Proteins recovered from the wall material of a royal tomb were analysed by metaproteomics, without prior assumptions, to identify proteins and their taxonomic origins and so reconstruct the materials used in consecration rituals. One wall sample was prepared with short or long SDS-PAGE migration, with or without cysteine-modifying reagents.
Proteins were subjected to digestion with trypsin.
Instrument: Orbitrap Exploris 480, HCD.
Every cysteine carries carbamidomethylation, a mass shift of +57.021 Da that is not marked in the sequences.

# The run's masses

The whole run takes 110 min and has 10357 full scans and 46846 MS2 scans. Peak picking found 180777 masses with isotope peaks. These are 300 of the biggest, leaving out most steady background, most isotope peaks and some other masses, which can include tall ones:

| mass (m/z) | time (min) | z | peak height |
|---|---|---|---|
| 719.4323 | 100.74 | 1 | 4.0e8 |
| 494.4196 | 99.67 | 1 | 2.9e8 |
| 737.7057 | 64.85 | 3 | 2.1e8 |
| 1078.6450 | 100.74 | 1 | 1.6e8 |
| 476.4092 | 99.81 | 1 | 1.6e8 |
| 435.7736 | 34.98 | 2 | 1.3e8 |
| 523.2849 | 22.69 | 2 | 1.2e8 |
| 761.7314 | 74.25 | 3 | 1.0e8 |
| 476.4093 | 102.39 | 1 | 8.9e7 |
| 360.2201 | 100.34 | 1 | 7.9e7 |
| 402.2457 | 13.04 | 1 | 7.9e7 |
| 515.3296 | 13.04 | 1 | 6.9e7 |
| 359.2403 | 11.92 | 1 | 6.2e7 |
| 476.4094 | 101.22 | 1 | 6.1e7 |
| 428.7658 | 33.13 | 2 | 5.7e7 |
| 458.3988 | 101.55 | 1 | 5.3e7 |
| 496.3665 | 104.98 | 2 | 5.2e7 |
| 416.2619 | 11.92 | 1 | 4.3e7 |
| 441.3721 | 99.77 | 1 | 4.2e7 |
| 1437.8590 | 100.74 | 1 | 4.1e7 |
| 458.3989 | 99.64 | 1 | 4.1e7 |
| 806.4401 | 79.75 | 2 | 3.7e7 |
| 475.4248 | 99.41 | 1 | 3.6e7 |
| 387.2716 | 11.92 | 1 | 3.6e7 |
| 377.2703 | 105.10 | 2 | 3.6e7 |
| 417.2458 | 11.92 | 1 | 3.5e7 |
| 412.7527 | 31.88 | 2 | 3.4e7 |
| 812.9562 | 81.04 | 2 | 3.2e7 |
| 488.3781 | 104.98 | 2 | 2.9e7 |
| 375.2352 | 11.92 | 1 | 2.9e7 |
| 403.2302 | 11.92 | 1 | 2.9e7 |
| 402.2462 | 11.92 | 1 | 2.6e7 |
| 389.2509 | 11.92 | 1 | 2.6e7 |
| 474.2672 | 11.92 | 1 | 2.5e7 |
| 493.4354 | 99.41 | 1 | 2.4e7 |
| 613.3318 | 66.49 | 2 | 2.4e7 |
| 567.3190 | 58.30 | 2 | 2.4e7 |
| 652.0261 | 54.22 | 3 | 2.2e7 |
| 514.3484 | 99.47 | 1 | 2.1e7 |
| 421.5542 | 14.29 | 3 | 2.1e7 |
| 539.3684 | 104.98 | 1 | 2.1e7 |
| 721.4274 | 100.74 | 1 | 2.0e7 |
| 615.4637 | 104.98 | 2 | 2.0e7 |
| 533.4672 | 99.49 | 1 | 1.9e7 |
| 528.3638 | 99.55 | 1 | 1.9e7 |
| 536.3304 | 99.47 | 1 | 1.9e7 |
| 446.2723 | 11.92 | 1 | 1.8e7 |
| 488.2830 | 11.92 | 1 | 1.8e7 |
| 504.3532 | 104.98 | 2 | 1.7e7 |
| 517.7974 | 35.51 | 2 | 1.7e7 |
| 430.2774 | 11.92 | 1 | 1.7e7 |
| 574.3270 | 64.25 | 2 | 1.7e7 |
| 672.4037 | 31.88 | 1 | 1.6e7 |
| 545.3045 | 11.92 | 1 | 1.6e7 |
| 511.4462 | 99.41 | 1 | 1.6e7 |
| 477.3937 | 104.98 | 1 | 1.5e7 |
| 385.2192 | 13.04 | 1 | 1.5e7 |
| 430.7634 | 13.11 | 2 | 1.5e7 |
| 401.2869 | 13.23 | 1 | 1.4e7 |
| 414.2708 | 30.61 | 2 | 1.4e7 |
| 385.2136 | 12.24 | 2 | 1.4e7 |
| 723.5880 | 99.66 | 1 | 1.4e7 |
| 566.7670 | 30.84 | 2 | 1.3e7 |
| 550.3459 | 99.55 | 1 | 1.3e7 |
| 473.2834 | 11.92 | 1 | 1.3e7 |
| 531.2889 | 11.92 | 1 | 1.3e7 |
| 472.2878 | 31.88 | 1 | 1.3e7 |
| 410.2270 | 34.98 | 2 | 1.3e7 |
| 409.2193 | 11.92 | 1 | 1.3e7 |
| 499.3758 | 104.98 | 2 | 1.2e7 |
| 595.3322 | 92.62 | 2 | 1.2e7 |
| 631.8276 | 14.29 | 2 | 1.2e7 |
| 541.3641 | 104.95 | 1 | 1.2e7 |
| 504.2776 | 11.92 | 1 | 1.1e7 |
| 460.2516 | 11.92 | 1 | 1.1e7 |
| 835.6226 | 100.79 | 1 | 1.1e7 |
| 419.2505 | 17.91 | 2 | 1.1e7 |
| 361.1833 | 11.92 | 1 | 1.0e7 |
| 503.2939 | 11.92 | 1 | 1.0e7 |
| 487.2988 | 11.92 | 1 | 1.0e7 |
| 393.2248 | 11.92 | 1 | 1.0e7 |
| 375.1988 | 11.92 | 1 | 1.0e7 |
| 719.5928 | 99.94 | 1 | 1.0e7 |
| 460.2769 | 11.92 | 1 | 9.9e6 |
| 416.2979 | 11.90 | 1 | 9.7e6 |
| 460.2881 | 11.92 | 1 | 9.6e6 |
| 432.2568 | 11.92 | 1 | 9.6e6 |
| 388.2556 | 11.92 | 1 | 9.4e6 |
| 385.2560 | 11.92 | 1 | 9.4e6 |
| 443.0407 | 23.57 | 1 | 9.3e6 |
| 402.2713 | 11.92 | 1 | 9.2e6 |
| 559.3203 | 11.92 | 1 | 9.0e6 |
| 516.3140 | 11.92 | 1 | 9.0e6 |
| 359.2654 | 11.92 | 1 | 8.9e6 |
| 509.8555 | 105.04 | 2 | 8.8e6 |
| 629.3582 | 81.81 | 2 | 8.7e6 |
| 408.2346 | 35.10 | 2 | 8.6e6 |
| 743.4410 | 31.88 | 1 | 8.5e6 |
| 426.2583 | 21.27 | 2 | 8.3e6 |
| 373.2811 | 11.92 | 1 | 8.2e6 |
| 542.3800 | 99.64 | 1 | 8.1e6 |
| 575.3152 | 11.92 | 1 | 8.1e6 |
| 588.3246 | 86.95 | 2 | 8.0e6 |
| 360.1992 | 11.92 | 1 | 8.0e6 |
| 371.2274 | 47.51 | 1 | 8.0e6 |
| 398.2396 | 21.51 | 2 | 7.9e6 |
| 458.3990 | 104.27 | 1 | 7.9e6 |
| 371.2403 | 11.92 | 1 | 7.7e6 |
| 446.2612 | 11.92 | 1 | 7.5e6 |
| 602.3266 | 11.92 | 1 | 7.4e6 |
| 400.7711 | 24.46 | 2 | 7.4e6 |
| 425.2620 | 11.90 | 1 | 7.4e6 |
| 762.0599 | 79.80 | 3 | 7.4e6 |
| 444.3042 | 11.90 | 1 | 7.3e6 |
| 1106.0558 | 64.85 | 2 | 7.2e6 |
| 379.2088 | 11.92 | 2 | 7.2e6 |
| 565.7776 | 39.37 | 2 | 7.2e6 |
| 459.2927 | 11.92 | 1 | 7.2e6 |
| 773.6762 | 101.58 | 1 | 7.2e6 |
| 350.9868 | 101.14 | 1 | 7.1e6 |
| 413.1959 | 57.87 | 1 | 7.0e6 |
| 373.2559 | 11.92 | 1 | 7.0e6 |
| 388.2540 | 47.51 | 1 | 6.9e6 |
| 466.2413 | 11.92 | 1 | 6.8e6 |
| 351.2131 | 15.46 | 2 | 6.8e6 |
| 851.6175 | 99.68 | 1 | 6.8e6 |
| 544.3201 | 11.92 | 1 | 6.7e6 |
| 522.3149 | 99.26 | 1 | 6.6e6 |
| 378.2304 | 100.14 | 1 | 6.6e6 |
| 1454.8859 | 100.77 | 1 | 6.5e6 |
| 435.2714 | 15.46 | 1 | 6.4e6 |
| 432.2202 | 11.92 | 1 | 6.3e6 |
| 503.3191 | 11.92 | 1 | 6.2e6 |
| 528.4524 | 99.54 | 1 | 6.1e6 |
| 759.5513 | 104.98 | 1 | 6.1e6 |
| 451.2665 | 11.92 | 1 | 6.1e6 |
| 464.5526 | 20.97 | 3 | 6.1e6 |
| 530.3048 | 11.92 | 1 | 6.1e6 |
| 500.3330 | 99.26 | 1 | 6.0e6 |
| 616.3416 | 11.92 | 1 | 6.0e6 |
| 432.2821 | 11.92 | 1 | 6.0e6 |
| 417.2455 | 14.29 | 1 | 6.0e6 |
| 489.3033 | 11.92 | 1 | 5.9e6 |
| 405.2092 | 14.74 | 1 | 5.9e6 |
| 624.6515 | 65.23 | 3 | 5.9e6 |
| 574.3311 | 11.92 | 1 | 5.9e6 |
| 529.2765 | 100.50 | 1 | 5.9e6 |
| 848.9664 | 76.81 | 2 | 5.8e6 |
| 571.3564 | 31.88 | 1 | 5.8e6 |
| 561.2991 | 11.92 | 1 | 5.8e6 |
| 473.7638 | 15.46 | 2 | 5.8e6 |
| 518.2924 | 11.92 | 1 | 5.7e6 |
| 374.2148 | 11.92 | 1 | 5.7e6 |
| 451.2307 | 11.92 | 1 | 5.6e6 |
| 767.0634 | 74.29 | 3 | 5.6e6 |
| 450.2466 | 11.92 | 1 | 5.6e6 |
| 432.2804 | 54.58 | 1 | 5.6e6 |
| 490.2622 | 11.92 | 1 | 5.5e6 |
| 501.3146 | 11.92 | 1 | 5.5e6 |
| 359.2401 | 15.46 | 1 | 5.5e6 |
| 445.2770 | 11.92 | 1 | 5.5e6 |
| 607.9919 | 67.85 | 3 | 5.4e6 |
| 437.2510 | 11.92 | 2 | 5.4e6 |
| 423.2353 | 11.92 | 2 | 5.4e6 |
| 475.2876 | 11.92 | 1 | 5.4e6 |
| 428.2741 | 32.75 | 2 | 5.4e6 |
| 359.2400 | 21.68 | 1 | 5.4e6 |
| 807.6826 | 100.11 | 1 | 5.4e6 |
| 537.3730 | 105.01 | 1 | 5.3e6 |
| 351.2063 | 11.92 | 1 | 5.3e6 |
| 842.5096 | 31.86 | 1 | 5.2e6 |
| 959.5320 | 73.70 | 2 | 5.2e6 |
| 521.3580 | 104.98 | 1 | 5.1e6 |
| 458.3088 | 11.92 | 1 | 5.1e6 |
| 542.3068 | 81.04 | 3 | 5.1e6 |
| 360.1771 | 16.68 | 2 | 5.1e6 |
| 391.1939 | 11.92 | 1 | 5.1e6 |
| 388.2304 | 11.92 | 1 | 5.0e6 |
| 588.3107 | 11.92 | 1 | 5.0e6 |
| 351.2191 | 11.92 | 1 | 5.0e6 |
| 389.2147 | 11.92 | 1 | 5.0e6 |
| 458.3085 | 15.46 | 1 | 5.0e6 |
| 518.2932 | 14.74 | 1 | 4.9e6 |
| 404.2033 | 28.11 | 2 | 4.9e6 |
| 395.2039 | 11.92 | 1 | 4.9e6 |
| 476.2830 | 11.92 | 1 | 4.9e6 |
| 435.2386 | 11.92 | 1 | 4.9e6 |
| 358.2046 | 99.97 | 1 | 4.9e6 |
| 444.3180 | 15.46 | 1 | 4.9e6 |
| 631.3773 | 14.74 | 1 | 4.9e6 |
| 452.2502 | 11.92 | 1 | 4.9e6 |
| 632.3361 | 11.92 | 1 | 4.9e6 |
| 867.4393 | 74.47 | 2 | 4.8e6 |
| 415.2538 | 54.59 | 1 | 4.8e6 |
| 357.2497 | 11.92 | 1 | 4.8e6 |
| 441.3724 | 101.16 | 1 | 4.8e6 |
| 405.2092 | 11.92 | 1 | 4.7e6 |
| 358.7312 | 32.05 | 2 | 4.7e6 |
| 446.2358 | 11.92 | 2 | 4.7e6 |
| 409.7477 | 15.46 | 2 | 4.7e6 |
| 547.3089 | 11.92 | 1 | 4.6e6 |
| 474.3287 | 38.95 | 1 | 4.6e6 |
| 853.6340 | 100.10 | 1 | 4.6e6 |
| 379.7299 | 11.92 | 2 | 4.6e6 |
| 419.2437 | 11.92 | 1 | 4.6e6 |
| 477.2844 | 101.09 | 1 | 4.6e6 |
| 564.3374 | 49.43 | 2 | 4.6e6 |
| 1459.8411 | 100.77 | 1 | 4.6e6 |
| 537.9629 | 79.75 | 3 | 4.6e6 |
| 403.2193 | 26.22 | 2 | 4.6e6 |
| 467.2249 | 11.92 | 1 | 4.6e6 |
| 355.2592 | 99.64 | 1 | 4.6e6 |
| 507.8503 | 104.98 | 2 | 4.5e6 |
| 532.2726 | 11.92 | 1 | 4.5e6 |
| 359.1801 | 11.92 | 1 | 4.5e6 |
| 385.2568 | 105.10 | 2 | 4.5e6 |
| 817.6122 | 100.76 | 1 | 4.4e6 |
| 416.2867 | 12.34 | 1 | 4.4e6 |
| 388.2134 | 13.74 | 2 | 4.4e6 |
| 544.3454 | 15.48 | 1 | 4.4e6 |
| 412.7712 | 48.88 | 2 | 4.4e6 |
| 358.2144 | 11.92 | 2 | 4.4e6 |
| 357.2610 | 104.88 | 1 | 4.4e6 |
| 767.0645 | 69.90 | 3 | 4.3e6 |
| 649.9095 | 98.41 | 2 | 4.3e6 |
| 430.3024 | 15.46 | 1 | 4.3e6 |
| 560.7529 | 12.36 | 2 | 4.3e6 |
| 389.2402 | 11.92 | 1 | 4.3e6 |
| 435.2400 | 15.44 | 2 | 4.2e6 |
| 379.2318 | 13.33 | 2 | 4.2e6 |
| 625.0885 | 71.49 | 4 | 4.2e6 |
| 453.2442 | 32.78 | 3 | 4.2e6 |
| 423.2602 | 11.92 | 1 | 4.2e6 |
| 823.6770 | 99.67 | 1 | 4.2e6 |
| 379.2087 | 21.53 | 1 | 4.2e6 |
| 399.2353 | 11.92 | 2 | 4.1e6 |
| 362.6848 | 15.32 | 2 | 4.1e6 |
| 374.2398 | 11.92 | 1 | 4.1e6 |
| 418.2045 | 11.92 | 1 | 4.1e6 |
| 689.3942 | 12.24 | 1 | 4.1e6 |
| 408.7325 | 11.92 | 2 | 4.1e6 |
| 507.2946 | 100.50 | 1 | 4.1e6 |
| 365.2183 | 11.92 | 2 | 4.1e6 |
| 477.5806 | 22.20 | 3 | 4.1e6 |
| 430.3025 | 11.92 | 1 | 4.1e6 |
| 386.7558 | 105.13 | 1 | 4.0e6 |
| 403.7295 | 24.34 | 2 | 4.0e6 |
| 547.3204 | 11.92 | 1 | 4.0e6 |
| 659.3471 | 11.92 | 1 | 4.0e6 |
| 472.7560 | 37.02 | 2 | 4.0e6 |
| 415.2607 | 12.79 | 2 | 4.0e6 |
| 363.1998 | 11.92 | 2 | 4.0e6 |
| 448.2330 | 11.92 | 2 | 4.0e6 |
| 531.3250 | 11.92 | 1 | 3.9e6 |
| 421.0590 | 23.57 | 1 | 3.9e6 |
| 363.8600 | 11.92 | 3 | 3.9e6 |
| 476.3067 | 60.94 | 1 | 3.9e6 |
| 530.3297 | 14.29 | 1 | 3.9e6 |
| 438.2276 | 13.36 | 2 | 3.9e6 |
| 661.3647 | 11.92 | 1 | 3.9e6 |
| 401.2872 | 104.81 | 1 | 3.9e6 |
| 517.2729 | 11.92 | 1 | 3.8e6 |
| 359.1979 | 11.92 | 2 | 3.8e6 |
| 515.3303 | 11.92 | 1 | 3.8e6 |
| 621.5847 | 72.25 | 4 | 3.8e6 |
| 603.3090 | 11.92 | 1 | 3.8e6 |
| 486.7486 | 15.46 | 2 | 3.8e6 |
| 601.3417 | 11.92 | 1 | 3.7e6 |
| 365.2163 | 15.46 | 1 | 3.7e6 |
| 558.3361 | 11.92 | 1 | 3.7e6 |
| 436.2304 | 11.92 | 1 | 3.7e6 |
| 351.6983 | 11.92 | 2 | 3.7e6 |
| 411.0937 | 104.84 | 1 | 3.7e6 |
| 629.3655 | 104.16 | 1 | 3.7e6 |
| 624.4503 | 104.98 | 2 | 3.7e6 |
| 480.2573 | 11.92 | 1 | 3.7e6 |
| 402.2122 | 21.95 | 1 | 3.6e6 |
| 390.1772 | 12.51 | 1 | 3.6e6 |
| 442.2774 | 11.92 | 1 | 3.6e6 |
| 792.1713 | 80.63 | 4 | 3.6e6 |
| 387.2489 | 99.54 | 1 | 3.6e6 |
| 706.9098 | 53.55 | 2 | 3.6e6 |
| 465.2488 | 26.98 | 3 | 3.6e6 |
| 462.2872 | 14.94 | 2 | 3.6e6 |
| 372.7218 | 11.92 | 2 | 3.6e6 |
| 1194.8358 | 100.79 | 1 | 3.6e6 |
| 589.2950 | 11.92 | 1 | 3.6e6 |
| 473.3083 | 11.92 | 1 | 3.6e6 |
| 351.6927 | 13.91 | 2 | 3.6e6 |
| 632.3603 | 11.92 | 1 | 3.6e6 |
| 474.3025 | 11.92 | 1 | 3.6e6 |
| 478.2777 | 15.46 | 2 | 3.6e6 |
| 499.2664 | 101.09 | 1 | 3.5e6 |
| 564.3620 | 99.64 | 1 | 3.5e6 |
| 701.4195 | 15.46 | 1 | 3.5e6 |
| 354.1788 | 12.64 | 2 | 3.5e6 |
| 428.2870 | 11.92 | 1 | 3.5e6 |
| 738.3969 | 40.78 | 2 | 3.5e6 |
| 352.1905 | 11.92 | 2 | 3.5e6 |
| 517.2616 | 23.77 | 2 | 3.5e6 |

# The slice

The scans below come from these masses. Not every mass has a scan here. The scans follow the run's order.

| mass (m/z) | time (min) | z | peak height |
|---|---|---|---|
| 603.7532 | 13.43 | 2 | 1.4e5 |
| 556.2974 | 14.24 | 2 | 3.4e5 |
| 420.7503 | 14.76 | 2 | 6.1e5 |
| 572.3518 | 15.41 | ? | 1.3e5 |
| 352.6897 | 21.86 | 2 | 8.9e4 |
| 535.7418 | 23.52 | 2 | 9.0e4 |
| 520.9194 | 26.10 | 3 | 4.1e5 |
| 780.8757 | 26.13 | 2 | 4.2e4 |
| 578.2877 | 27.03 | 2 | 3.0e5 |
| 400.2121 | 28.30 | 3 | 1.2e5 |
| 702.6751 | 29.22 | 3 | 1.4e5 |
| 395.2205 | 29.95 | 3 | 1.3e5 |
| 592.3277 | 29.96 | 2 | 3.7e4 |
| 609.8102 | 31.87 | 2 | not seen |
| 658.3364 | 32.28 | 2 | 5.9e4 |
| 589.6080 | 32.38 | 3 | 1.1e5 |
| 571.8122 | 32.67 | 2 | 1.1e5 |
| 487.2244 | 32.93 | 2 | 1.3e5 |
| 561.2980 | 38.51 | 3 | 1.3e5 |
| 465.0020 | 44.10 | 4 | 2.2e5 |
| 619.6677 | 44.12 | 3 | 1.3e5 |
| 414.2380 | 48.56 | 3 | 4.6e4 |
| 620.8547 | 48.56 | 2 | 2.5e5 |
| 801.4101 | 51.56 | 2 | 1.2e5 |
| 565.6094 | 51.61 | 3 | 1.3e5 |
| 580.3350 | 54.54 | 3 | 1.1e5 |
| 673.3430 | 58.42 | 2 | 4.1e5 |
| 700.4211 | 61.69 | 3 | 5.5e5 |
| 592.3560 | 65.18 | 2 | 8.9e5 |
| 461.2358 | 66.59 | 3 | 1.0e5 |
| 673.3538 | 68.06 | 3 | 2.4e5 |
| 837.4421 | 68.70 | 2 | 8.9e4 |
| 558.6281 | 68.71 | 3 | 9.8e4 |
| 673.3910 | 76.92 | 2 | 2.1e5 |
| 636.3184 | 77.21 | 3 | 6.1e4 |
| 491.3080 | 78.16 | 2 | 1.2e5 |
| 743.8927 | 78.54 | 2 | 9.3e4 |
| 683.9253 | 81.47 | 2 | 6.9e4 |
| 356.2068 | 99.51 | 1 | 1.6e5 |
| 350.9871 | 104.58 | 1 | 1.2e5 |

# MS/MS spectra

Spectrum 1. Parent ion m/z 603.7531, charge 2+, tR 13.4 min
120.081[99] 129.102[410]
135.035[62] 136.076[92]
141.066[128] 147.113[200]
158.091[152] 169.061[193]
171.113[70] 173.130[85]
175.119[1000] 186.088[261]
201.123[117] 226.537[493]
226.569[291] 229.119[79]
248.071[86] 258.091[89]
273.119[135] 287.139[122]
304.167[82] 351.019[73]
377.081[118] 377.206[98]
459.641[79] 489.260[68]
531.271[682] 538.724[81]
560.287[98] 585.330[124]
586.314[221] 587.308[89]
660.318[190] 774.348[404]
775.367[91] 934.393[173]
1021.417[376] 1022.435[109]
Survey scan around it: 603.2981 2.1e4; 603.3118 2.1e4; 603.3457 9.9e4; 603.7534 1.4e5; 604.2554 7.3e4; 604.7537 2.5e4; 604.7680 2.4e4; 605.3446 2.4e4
Annotation:
175.12	y1
531.27	y4
660.32	y5
774.35	y6
934.39	y7
1021.42	y8
186.09	b2
273.12	b3
169.06	b2-NH3
158.09	a2
248.07	int(SC)
258.09	int(PC)
Leading candidate: ANSCNEPCVR (confidence 0.99)

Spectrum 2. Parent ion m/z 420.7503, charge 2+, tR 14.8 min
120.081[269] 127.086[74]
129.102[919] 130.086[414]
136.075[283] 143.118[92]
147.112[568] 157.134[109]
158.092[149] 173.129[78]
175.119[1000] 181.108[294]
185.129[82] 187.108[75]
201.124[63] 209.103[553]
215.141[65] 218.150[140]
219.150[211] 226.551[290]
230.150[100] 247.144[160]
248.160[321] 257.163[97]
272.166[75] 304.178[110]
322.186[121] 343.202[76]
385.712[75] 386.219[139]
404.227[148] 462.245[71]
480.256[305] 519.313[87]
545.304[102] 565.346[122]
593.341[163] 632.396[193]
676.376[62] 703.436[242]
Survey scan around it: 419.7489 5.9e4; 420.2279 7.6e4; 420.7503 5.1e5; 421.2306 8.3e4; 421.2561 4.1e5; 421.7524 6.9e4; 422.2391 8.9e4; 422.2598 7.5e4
Annotation:
147.11	y1
248.16	y2
519.31	y5
632.40	y6
703.44	y7
209.10	b2
322.19	b3
480.26	b5
593.34	b6
129.10	y1-H2O
130.09	y1-NH3
230.15	y2-H2O
201.12	y4-NH3 2+
304.18	b3-H2O
462.25	b5-H2O
676.38	b7-H2O
181.11	a2
565.35	a6
157.13	int(AI-CO)
185.13	int(AI)
215.14	int(IT)
Leading candidate: HAITGLTK (confidence 0.50); else HALTGLTK (confidence 0.50)

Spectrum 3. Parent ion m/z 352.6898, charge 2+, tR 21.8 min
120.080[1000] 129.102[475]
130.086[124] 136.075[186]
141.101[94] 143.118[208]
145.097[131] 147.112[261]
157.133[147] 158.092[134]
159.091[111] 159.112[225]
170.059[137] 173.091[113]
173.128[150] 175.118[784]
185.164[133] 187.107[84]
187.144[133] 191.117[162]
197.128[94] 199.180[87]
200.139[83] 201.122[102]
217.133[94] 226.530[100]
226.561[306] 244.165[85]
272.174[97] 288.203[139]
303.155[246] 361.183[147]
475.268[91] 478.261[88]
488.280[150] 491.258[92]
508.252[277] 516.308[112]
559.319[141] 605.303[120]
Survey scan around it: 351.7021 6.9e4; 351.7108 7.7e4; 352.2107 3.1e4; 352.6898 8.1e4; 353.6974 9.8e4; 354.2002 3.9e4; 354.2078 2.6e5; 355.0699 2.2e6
Annotation: nothing assigned
Leading candidate: no reliable match

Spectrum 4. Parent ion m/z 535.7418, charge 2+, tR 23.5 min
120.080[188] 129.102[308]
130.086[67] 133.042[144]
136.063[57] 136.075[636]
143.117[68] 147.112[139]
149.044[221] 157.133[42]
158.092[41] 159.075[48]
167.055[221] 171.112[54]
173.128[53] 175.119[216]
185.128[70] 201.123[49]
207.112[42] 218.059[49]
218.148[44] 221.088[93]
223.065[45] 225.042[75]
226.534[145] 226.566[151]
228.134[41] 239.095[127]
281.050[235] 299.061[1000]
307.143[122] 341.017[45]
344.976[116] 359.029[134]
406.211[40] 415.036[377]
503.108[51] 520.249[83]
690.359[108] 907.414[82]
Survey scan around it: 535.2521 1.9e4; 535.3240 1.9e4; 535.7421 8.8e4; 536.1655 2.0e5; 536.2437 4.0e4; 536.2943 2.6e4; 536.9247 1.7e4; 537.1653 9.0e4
Annotation:
147.11	y1
307.14	y2
406.21	y3
520.25	y4
690.36	y6
907.41	y8
221.09	b2
129.10	y1-H2O
130.09	y1-NH3
133.04	immonium C(cam)
136.08	immonium Y
Leading candidate: YGCGINVCK (confidence 0.99)

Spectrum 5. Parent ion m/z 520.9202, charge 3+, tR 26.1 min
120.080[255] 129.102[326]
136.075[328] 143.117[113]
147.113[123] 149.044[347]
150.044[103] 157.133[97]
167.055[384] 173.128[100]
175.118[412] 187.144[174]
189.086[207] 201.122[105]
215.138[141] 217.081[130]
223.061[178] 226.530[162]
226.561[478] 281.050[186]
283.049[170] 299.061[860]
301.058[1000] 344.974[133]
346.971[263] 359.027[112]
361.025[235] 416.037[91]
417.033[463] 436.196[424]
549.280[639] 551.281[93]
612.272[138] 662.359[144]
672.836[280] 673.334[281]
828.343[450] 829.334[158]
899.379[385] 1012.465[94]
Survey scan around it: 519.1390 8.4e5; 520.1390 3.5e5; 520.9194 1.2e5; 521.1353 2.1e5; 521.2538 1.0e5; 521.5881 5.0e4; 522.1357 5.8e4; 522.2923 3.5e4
Annotation:
175.12	y1
436.20	y3
549.28	y4
662.36	y5
672.84	y12 2+
217.08	b2
828.34	b8
899.38	b9
1012.47	b10
189.09	a2
673.33	y12 2+ M+1
Leading candidate: SEGRPGEDAILTCR (confidence 0.90)

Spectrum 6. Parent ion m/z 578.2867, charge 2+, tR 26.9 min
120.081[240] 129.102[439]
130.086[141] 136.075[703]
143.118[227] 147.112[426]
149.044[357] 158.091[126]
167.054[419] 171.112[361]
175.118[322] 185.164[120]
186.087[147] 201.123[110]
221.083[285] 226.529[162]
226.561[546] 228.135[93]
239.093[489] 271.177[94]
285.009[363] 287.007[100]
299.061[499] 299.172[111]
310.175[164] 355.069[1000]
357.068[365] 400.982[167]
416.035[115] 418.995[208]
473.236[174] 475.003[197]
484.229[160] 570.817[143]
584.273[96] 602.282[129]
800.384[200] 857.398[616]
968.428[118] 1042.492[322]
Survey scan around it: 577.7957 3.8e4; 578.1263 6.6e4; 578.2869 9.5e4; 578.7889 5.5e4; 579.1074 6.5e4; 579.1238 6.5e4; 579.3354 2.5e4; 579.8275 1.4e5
Annotation:
147.11	y1
310.18	y2
473.24	y3
602.28	y4
800.38	y6
857.40	y7
1042.49	y9
171.11	b2
299.17	b3
129.10	y1-H2O
130.09	y1-NH3
584.27	y4-H2O
968.43	y8-NH3
484.23	y8-H2O 2+
143.12	a2
271.18	a3
136.08	immonium Y
Leading candidate: LGQGPTEYYK (confidence 0.99)

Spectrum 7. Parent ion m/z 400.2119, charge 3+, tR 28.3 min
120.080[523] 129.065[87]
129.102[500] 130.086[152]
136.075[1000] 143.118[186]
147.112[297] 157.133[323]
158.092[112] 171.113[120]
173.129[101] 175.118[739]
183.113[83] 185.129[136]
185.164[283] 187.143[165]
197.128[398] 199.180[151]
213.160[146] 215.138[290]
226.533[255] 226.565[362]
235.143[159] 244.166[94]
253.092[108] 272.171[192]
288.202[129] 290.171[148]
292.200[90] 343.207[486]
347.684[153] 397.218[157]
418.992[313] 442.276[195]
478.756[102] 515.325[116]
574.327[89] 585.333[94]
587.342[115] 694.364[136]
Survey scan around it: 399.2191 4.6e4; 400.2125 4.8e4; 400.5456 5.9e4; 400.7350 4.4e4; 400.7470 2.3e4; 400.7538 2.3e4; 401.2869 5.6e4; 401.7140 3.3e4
Annotation:
175.12	y1
343.21	y3
442.28	y4
290.17	y5 2+
694.36	y6
347.68	y6 2+
397.22	y7 2+
158.09	y1-NH3
215.14	a2
136.08	immonium Y
Leading candidate: ELYVDHVPAR (confidence 0.99)

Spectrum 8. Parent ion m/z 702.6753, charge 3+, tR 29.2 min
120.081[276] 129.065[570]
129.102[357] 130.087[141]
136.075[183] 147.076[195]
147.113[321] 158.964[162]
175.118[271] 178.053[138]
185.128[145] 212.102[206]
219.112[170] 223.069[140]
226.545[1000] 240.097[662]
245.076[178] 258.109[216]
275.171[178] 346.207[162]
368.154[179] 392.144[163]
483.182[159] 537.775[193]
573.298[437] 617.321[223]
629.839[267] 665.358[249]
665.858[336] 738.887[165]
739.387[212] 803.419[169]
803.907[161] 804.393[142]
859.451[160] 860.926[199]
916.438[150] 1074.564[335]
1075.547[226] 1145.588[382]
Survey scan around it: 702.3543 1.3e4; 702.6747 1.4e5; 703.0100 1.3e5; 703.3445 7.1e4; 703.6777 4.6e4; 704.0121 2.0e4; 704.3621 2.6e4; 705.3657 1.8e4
Annotation:
147.11	y1
275.17	y2
346.21	y3
617.32	y6
859.45	y8
1074.56	y10
537.78	y10 2+
1145.59	y11
573.30	y11 2+
245.08	b2
916.44	b17 2+
129.10	y1-H2O
130.09	y1-NH3
120.08	immonium F
Leading candidate: DEQDRFAVASQNKAEAAQK (confidence 0.90)

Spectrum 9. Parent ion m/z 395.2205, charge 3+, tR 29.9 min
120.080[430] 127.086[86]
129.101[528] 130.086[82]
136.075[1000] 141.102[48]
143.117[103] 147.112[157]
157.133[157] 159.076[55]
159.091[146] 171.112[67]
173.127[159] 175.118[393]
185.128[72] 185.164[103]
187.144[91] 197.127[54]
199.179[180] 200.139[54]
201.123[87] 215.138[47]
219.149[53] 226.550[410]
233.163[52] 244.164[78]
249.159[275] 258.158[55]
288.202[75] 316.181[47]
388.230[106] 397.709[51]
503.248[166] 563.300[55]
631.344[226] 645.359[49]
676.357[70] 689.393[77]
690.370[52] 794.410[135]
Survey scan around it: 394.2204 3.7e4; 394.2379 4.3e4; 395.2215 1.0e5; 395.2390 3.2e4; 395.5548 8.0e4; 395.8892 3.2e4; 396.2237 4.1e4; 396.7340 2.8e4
Annotation:
175.12	y1
388.23	y3
503.25	y4
631.34	y5
316.18	y5 2+
794.41	y6
397.71	y6 2+
249.16	a2
136.08	immonium Y
Leading candidate: YLLYKDVNR (confidence 0.98)

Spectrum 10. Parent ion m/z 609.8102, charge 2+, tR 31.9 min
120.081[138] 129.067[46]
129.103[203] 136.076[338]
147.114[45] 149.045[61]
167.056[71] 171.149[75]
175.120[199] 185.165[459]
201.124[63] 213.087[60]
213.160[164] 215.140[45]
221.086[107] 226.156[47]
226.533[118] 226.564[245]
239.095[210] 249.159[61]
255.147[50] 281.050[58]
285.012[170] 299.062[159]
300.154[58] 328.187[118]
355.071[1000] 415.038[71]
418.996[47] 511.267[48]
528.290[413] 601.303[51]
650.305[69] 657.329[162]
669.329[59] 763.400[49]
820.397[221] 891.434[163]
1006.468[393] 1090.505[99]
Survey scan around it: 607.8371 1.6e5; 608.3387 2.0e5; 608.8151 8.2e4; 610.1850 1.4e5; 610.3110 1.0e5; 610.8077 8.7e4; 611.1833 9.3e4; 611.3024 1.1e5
Annotation:
175.12	y1
528.29	y5
657.33	y6
820.40	y7
891.43	y8
1006.47	y9
213.16	b2
328.19	b3
511.27	y5-NH3
185.17	a2
601.30	precursor-NH3 2+
300.15	int(LDA)
136.08	immonium Y
Leading candidate: VLDAYEPAANR (confidence 0.99)

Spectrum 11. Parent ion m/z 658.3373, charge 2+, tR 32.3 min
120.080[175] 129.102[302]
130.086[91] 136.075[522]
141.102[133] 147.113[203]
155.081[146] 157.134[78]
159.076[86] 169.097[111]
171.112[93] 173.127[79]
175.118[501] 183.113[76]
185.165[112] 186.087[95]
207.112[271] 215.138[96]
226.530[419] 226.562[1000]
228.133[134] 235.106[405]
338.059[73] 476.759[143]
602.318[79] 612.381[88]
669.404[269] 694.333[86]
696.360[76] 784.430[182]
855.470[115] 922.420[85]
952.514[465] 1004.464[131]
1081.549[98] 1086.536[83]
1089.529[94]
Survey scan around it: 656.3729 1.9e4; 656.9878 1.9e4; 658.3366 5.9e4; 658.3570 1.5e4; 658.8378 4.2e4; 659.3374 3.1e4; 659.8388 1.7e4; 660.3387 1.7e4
Annotation:
175.12	y1
612.38	y5
669.40	y6
784.43	y7
855.47	y8
952.51	y9
476.76	y9 2+
1081.55	y10
235.11	b2
207.11	a2
141.10	int(PA-CO)
155.08	int(GP)
169.10	int(PA)
228.13	int(VQ)
136.08	immonium Y
Leading candidate: YAEPADGPIVQR (confidence 0.99)

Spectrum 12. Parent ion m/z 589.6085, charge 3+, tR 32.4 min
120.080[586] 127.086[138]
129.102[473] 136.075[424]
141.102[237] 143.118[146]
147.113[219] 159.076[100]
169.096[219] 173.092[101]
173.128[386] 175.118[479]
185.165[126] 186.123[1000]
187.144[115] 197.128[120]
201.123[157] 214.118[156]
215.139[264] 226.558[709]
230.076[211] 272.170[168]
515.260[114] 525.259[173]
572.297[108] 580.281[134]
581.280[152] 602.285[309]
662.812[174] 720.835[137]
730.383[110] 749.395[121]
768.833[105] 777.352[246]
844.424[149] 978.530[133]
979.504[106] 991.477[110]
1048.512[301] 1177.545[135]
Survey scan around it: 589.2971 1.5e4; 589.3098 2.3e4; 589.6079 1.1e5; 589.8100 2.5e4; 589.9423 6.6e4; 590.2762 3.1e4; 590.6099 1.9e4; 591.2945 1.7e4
Annotation:
175.12	y1
272.17	y2
515.26	y4
602.29	y5
730.38	y6
844.42	y7
991.48	y8
1048.51	y9
1177.55	y10
662.81	y11 2+
777.35	y13 2+
214.12	b2
580.28	y10-H2O 2+
768.83	y13-NH3 2+
186.12	a2
230.08	int(ND)
120.08	immonium F
Leading candidate: NVNDFEGFNKSENPR (confidence 0.99)

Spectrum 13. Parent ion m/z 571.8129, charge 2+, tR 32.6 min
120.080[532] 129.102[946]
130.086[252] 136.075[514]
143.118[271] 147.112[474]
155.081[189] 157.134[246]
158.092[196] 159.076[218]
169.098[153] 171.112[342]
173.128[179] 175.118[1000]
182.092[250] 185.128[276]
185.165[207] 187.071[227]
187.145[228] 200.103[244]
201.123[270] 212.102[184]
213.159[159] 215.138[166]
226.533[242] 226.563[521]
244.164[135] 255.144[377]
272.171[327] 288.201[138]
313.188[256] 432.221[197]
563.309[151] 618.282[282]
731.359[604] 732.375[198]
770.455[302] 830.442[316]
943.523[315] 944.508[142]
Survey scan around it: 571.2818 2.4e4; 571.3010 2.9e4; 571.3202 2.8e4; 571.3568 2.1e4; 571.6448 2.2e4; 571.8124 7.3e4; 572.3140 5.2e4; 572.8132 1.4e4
Annotation:
175.12	y1
432.22	y3
618.28	y5
731.36	y6
830.44	y7
943.52	y8
200.10	b2
313.19	b3
158.09	y1-NH3
182.09	b2-H2O
563.31	precursor-NH3 2+
Leading candidate: QALVLADEQR (confidence 0.99)

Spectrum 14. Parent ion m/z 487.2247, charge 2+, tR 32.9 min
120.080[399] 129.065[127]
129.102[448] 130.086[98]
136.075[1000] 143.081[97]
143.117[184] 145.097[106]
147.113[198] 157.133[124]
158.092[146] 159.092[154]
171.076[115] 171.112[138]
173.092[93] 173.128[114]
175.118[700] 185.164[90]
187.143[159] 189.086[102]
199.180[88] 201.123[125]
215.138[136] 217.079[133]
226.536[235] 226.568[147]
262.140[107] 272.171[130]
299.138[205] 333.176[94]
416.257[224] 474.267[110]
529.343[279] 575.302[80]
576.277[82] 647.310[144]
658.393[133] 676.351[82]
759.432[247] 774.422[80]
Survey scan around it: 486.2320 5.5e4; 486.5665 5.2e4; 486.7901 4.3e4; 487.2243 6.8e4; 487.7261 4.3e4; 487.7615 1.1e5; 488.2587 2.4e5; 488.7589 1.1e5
Annotation:
147.11	y1
262.14	y2
333.18	y3
576.28	y5
647.31	y6
129.10	y1-H2O
130.09	y1-NH3
299.14	a2
136.08	immonium Y
159.09	immonium W
Leading candidate: YYAGWADK (confidence 0.90)

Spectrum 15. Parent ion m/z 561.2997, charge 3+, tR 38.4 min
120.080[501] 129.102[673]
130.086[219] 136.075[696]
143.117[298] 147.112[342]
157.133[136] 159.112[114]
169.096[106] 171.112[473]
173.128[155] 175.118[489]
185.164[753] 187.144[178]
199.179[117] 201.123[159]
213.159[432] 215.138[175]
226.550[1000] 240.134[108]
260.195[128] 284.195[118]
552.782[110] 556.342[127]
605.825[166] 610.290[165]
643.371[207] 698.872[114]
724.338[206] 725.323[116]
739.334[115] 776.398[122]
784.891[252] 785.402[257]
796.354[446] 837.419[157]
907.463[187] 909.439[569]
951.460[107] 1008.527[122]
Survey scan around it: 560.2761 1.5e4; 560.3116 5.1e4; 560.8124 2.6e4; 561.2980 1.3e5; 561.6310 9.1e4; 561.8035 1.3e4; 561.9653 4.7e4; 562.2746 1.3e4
Annotation:
147.11	y1
260.20	y2
556.34	y6
643.37	y7
1008.53	y10
605.83	y12 2+
698.87	y14 2+
784.89	y16 2+
171.11	b2
129.10	y1-H2O
130.09	y1-NH3
143.12	a2
Leading candidate: LGDSVTTDHISPAGAIK (confidence 0.99)

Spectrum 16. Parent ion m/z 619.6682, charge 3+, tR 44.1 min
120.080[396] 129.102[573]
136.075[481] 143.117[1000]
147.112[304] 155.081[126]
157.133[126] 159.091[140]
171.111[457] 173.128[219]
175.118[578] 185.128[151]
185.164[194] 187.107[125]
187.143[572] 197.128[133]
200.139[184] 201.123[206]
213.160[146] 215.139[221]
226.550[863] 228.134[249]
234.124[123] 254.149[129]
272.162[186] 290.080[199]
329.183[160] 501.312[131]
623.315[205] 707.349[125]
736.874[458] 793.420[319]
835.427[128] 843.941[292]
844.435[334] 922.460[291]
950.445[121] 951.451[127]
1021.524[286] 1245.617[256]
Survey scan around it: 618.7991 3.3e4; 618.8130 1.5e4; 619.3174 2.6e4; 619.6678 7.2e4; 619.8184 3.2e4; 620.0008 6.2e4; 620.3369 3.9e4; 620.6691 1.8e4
Annotation:
175.12	y1
501.31	y4
793.42	y6
922.46	y7
1021.52	y8
1245.62	y10
623.32	y10 2+
736.87	y12 2+
843.94	y14 2+
171.11	b2
272.16	b3
835.43	y14-NH3 2+
254.15	b3-H2O
143.12	a2
173.13	int(IS-CO)
187.14	int(IT-CO)
197.13	int(IT-H2O)
200.14	int(IN-CO)
201.12	int(IS)
215.14	int(IT)
228.13	int(IN)
329.18	int(TIN)
136.08	immonium Y
Leading candidate: GITINISHVEYETPKR (confidence 0.99)

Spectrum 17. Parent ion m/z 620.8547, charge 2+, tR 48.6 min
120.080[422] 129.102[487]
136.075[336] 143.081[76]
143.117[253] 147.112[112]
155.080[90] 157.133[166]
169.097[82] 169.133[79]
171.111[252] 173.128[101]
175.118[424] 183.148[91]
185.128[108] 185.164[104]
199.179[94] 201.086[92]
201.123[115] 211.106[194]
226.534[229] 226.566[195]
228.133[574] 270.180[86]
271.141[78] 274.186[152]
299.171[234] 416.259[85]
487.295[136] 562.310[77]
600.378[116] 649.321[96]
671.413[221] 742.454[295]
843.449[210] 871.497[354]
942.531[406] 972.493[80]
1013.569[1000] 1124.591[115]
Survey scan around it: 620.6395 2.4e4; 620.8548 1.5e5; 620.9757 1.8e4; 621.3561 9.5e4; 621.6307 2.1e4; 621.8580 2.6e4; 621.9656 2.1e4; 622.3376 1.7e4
Annotation:
175.12	y1
416.26	y4
487.30	y5
600.38	y6
671.41	y7
742.45	y8
871.50	y9
942.53	y10
1013.57	y11
228.13	b2
299.17	b3
1124.59	y12-NH3
562.31	y12-H2O 2+
211.11	b2-NH3
143.08	int(AA)
143.12	int(GI-CO)
157.13	int(AL-CO)
171.11	int(GI)
185.13	int(AL)
201.09	int(AE)
271.14	int(QAA)
Leading candidate: VQAAEAALAAGIR (confidence 0.99)

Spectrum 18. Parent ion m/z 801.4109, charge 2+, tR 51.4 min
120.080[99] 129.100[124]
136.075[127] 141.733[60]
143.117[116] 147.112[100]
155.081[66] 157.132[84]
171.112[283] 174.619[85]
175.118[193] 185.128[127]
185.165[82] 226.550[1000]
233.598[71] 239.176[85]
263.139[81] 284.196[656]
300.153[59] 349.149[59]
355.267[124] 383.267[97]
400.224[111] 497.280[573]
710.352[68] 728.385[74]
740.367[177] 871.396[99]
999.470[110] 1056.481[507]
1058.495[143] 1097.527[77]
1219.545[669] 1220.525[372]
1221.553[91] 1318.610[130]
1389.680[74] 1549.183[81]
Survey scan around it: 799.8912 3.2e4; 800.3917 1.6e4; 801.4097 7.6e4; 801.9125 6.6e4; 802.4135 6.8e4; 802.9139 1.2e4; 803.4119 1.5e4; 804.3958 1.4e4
Annotation:
175.12	y1
400.22	y4
497.28	y5
740.37	y7
871.40	y8
999.47	y9
1056.48	y10
1219.55	y11
1318.61	y12
171.11	b2
284.20	b3
383.27	b4
143.12	a2
355.27	a4
155.08	int(PG)
157.13	int(AL-CO)
185.13	int(AL)
263.14	int(VY)
349.15	int(YGQ)
136.08	immonium Y
Leading candidate: VALVYGQMNEPPGAR (confidence 0.99)

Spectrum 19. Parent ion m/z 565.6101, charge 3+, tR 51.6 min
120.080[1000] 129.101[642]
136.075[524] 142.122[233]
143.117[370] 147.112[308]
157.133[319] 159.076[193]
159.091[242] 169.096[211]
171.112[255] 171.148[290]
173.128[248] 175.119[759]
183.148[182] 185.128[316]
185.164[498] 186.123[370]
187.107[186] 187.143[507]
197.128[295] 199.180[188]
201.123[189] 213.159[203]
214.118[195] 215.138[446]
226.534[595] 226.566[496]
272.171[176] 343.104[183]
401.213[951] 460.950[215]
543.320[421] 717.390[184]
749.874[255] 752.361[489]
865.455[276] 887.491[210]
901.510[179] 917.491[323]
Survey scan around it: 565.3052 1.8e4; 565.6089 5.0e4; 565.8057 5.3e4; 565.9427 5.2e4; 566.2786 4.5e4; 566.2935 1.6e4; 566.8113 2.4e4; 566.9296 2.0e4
Annotation:
175.12	y1
401.21	y3
752.36	y6
865.46	y7
215.14	b2
197.13	b2-H2O
187.14	a2
159.09	immonium W
Leading candidate: LTGDEQWIHVDPER (confidence 0.90)

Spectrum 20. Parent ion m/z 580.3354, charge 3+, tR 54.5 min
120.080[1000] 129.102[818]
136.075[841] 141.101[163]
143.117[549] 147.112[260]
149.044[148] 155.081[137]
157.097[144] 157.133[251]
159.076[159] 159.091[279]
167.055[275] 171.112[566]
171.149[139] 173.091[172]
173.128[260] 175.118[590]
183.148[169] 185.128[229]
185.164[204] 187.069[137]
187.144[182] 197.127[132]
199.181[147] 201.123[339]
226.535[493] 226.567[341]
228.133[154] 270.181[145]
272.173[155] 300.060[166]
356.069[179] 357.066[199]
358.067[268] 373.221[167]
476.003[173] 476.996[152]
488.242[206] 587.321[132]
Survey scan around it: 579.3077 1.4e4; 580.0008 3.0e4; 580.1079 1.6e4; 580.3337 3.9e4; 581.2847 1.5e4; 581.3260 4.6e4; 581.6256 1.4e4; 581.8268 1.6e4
Annotation:
175.12	y1
272.17	y2
373.22	y3
488.24	y4
587.32	y5
171.11	b2
270.18	b3
143.12	a2
Leading candidate: VAVLKDGILNQVDTPR with an M+1 precursor (confidence 0.80)

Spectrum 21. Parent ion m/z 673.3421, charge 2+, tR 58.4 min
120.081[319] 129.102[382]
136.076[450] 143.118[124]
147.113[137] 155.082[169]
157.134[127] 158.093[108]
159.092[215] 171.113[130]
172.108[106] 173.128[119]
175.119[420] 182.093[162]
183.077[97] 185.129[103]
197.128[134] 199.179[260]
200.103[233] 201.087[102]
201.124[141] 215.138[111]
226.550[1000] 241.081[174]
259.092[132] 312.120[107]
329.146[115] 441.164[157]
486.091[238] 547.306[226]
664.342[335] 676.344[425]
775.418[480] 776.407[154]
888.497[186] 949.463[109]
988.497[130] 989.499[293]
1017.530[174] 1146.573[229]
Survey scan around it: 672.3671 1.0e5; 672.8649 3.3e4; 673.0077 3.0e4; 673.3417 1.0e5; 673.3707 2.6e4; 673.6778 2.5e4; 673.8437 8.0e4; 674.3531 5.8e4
Annotation:
175.12	y1
547.31	y5
676.34	y6
775.42	y7
888.50	y8
1017.53	y9
1146.57	y10
200.10	b2
329.15	b3
158.09	y1-NH3
182.09	b2-H2O
183.08	b2-NH3
312.12	b3-NH3
441.16	b4-NH3
172.11	a2
664.34	precursor-H2O 2+
143.12	int(GL-CO)
171.11	int(GL)
201.09	int(AE)
241.08	int(EE-H2O)
259.09	int(EE)
Leading candidate: QAEELVQ(+0.98)AGLMR (confidence 0.99)

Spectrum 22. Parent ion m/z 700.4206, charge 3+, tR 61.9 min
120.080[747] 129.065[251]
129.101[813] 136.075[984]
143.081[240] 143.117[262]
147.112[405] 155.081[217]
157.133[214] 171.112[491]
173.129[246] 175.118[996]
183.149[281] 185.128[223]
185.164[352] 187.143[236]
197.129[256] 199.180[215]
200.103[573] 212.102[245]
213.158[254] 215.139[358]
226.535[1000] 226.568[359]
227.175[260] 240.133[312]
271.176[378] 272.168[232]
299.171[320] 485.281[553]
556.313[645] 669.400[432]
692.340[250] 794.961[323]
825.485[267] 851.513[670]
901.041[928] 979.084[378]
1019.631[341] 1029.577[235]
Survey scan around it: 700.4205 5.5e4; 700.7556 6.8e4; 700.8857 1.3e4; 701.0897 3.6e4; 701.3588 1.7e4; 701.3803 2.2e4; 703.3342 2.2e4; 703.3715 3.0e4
Annotation:
175.12	y1
485.28	y5
556.31	y6
669.40	y7
825.49	y9
794.96	y17 2+
851.51	y18 2+
901.04	y19 2+
979.08	y21 2+
143.08	b2
200.10	b3
299.17	b4
1019.63	b11
271.18	a4
212.10	int(GGP)
240.13	int(PAA)
Leading candidate: AAGVVLLRPAAPGTGVIAGGPVR (confidence 0.99)

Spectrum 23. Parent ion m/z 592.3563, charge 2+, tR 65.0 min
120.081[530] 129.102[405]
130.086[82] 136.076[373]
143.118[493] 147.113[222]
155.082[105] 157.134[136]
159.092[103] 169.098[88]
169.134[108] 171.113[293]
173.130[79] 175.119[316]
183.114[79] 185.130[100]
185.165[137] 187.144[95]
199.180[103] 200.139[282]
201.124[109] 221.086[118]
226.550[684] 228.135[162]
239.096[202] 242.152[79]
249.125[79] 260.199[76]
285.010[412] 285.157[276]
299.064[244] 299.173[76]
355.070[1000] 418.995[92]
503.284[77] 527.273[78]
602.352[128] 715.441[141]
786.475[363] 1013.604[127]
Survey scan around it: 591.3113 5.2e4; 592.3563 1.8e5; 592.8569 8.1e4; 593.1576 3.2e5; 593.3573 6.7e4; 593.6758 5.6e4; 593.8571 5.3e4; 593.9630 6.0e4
Annotation:
147.11	y1
260.20	y2
503.28	y4
602.35	y5
715.44	y6
786.48	y7
1013.60	y9
171.11	b2
285.16	b3
129.10	y1-H2O
130.09	y1-NH3
143.12	a2
299.17	int(NIA)
Leading candidate: AVNIALVNELK (confidence 0.99)

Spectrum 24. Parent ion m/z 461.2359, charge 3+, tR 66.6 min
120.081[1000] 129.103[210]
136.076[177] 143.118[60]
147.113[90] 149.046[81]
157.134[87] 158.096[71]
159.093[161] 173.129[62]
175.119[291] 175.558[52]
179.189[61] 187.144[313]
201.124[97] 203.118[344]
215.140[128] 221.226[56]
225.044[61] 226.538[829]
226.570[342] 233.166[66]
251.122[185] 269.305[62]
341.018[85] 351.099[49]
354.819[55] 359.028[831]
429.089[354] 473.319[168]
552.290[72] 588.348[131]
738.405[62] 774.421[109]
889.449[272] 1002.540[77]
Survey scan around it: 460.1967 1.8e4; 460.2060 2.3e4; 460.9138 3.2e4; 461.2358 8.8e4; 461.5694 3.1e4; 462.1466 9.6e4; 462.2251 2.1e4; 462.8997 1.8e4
Annotation:
175.12	y1
473.32	y4
588.35	y5
774.42	y6
889.45	y7
1002.54	y8
552.29	y9 2+
251.12	a2
120.08	immonium F
159.09	immonium W
Leading candidate: FMTLDWDGKIR (confidence 0.99)

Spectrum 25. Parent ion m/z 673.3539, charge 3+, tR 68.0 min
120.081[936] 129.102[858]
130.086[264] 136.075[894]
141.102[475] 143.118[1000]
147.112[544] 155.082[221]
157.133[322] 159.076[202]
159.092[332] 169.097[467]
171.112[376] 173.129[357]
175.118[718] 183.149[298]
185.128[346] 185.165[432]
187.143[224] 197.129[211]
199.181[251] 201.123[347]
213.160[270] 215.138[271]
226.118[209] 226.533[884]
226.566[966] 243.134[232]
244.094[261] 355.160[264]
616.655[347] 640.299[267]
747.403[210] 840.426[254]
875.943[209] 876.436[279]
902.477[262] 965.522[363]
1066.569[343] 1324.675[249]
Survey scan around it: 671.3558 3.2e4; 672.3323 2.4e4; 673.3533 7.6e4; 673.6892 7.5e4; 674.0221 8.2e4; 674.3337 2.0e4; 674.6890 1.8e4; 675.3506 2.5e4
Annotation:
147.11	y1
187.14	y3 2+
965.52	y8
1066.57	y9
747.40	y14 2+
840.43	y16 2+
875.94	y17 2+
171.11	b2
129.10	y1-H2O
130.09	y1-NH3
143.12	a2
226.12	int(PAG)
244.09	int(GEG)
355.16	int(PAGE)
136.08	immonium Y
Leading candidate: GLPAGEGLDAATGEYKDLIK (confidence 0.90)

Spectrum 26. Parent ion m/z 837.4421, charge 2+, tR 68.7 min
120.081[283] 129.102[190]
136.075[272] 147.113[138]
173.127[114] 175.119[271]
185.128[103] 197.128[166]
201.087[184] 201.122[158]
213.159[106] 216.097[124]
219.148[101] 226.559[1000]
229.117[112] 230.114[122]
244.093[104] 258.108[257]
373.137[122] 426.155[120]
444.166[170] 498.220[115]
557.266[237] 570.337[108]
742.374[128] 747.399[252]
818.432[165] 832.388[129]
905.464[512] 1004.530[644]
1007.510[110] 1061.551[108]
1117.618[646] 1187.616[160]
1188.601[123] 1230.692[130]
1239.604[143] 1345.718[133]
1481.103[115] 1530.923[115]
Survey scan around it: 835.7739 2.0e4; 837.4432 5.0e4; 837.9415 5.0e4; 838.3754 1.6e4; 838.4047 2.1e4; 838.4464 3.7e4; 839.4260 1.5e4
Annotation:
175.12	y1
747.40	y7
818.43	y8
905.46	y9
1004.53	y10
1117.62	y11
1230.69	y12
1345.72	y13
258.11	b3
444.17	b5
426.16	b5-H2O
230.11	a3
173.13	int(TV-CO)
201.09	int(EA)
201.12	int(TV)
213.16	int(IV)
216.10	int(SAG)
229.12	int(DI)
373.14	int(GEAD)
Leading candidate: AGEADIIVSAGVETVSR (confidence 0.99)

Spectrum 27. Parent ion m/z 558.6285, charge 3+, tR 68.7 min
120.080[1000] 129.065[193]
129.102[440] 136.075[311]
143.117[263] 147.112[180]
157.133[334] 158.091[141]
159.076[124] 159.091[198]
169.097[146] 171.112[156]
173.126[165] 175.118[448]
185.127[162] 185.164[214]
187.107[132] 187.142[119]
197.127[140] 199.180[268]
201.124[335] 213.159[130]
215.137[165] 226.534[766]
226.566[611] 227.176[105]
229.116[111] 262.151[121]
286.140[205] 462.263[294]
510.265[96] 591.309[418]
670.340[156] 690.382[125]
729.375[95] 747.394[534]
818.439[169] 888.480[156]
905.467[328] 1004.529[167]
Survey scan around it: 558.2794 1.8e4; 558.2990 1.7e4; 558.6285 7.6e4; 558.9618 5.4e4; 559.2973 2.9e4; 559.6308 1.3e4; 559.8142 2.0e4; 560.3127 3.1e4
The same neutral mass as scan 26, at another charge and at about the same time. Shared peaks include scan 26's y1, y7, y8, y9 and y10.
Annotation:
175.12	y1
262.15	y2
462.26	y4
591.31	y5
690.38	y6
747.39	y7
818.44	y8
905.47	y9
1004.53	y10
129.07	b2
670.34	b7
158.09	y1-NH3
729.38	y7-H2O
286.14	int(GVE)
Leading candidate: AGEADIIVSAGVETVSR (confidence 0.99)

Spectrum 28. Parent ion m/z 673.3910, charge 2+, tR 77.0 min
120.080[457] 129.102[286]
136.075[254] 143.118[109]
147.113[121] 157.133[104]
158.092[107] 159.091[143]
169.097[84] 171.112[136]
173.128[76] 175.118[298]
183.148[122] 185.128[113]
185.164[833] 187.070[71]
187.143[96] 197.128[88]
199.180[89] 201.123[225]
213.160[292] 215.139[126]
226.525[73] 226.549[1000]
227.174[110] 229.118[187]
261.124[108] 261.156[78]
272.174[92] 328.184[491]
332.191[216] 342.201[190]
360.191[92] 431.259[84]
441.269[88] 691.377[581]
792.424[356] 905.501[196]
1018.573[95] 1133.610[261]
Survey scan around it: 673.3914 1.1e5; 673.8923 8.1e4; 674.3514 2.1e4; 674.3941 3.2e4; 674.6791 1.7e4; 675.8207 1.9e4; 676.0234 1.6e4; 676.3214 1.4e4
Annotation:
147.11	y1
261.16	y3
332.19	y4
431.26	y5
691.38	y7
792.42	y8
905.50	y9
1133.61	y11
213.16	b2
328.18	b3
441.27	b4
129.10	y1-H2O
185.16	a2
143.12	int(VA-CO)
171.11	int(VA)
187.14	int(LT-CO)
197.13	int(LT-H2O)
199.18	int(LL-CO)
201.12	int(ID-CO)
215.14	int(LT)
227.17	int(LL)
229.12	int(ID)
261.12	int(PY)
342.20	int(IDL)
360.19	int(PYV)
136.08	immonium Y
Leading candidate: VIDLLTPYVAGGK (confidence 0.99)

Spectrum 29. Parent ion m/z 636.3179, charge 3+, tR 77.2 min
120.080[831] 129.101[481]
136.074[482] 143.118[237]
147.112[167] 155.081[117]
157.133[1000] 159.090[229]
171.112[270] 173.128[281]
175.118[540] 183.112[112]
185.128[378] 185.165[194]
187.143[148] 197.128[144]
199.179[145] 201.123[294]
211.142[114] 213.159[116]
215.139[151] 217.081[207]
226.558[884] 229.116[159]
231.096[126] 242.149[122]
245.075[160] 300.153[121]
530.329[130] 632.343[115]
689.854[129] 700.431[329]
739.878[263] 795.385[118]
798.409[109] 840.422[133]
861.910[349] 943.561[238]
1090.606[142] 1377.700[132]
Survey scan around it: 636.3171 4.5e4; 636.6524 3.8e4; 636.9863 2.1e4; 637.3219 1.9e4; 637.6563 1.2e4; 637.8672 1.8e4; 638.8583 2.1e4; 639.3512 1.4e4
Annotation:
175.12	y1
530.33	y4
700.43	y6
943.56	y8
1090.61	y9
1377.70	y12
739.88	y13 2+
861.91	y15 2+
185.13	b2
300.15	b3
795.39	y14-H2O 2+
157.13	a2
143.12	int(AV-CO)
171.11	int(AV)
201.12	int(LD-CO)
217.08	int(TD)
229.12	int(LD)
231.10	int(ET)
245.08	int(DE)
120.08	immonium F
Leading candidate: ALDETDGDFDKAVELLR (confidence 0.99)

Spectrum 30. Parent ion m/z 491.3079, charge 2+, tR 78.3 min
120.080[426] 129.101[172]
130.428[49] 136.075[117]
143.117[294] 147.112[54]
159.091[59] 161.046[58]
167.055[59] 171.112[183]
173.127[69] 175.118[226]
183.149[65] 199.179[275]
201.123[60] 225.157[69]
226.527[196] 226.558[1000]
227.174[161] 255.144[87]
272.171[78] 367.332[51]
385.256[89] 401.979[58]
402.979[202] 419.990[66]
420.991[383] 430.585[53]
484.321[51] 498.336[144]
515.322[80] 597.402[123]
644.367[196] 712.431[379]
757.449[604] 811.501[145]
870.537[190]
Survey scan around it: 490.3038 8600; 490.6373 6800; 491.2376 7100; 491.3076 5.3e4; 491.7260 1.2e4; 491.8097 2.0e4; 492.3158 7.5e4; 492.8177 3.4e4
Annotation:
175.12	y1
272.17	y2
385.26	y3
498.34	y4
597.40	y5
712.43	y6
811.50	y7
171.11	b2
255.14	y2-NH3
143.12	a2
Leading candidate: GLVDVLIPR (confidence 0.50); else GLVDVIIPR (confidence 0.50)

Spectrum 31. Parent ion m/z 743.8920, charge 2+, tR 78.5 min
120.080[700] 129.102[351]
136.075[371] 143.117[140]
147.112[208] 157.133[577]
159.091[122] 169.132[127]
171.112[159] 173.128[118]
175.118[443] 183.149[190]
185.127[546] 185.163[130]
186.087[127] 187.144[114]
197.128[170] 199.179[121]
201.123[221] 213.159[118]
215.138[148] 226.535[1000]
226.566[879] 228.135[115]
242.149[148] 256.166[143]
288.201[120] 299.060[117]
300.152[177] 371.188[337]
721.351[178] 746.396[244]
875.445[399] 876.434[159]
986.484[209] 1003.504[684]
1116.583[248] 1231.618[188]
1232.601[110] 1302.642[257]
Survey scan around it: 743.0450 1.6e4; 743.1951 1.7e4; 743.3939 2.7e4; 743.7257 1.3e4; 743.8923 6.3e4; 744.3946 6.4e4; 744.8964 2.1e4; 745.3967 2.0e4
Annotation:
175.12	y1
288.20	y2
746.40	y6
875.45	y7
1003.50	y8
1116.58	y9
1231.62	y10
1302.64	y11
185.13	b2
256.17	b3
371.19	b4
986.48	y8-NH3
157.13	a2
173.13	int(SI-CO)
201.12	int(SI)
242.15	int(IQ)
300.15	int(LAD)
Leading candidate: ALADIQESIEELR (confidence 0.99)

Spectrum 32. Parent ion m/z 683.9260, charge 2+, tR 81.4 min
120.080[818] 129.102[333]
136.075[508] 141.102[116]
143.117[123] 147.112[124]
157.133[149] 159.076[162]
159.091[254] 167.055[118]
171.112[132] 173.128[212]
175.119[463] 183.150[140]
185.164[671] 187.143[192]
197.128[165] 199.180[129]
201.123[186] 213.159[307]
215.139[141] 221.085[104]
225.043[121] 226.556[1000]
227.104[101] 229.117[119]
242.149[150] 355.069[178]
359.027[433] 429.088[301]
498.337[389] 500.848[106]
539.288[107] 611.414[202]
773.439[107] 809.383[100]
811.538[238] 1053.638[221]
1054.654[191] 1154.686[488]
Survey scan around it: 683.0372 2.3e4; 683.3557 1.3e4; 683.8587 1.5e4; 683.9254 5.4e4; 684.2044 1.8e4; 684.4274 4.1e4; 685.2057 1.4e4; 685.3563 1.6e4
Annotation:
175.12	y1
498.34	y4
811.54	y7
1053.64	y10
1154.69	y11
213.16	b2
185.16	a2
Leading candidate: VITGGQSLLPLLR (confidence 0.99)

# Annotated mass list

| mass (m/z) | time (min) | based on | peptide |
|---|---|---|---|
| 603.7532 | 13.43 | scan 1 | ANSCNEPCVR |
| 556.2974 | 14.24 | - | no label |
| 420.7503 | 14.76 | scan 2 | HAITGLTK (I or L uncertain) |
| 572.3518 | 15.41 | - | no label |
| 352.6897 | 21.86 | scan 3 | no label |
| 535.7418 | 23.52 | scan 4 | YGCGINVCK |
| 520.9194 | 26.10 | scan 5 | SEGRPGEDAILTCR |
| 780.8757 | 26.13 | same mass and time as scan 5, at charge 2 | SEGRPGEDAILTCR |
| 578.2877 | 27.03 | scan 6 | LGQGPTEYYK |
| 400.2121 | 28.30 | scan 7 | ELYVDHVPAR |
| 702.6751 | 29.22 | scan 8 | DEQDRFAVASQNKAEAAQK |
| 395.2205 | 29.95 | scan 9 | YLLYKDVNR |
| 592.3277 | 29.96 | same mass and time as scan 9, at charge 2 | YLLYKDVNR |
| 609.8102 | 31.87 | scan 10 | VLDAYEPAANR |
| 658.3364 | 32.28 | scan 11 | YAEPADGPIVQR |
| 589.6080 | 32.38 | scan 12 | NVNDFEGFNKSENPR |
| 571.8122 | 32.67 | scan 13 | QALVLADEQR |
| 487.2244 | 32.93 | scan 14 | YYAGWADK |
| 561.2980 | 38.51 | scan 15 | LGDSVTTDHISPAGAIK |
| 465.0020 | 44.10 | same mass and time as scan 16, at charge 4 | GITINISHVEYETPKR |
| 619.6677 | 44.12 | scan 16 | GITINISHVEYETPKR |
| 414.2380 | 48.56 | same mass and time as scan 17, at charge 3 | VQAAEAALAAGIR |
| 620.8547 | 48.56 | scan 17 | VQAAEAALAAGIR |
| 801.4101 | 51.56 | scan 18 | VALVYGQMNEPPGAR |
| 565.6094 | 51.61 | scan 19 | LTGDEQWIHVDPER |
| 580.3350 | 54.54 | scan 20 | VAVLKDGILNQVDTPR with an M+1 precursor (uncertain) |
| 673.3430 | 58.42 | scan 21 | QAEELVQ(+0.98)AGLMR |
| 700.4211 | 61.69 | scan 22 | AAGVVLLRPAAPGTGVIAGGPVR |
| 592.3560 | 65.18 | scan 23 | AVNIALVNELK |
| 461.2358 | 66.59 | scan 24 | FMTLDWDGKIR |
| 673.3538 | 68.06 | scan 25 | GLPAGEGLDAATGEYKDLIK |
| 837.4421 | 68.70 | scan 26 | AGEADIIVSAGVETVSR |
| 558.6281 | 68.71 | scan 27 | AGEADIIVSAGVETVSR |
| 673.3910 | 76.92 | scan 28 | VIDLLTPYVAGGK |
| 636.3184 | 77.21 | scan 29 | ALDETDGDFDKAVELLR |
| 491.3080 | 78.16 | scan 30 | GLVDVLIPR (I or L uncertain) |
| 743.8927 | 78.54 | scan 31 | ALADIQESIEELR |
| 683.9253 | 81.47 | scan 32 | VITGGQSLLPLLR |
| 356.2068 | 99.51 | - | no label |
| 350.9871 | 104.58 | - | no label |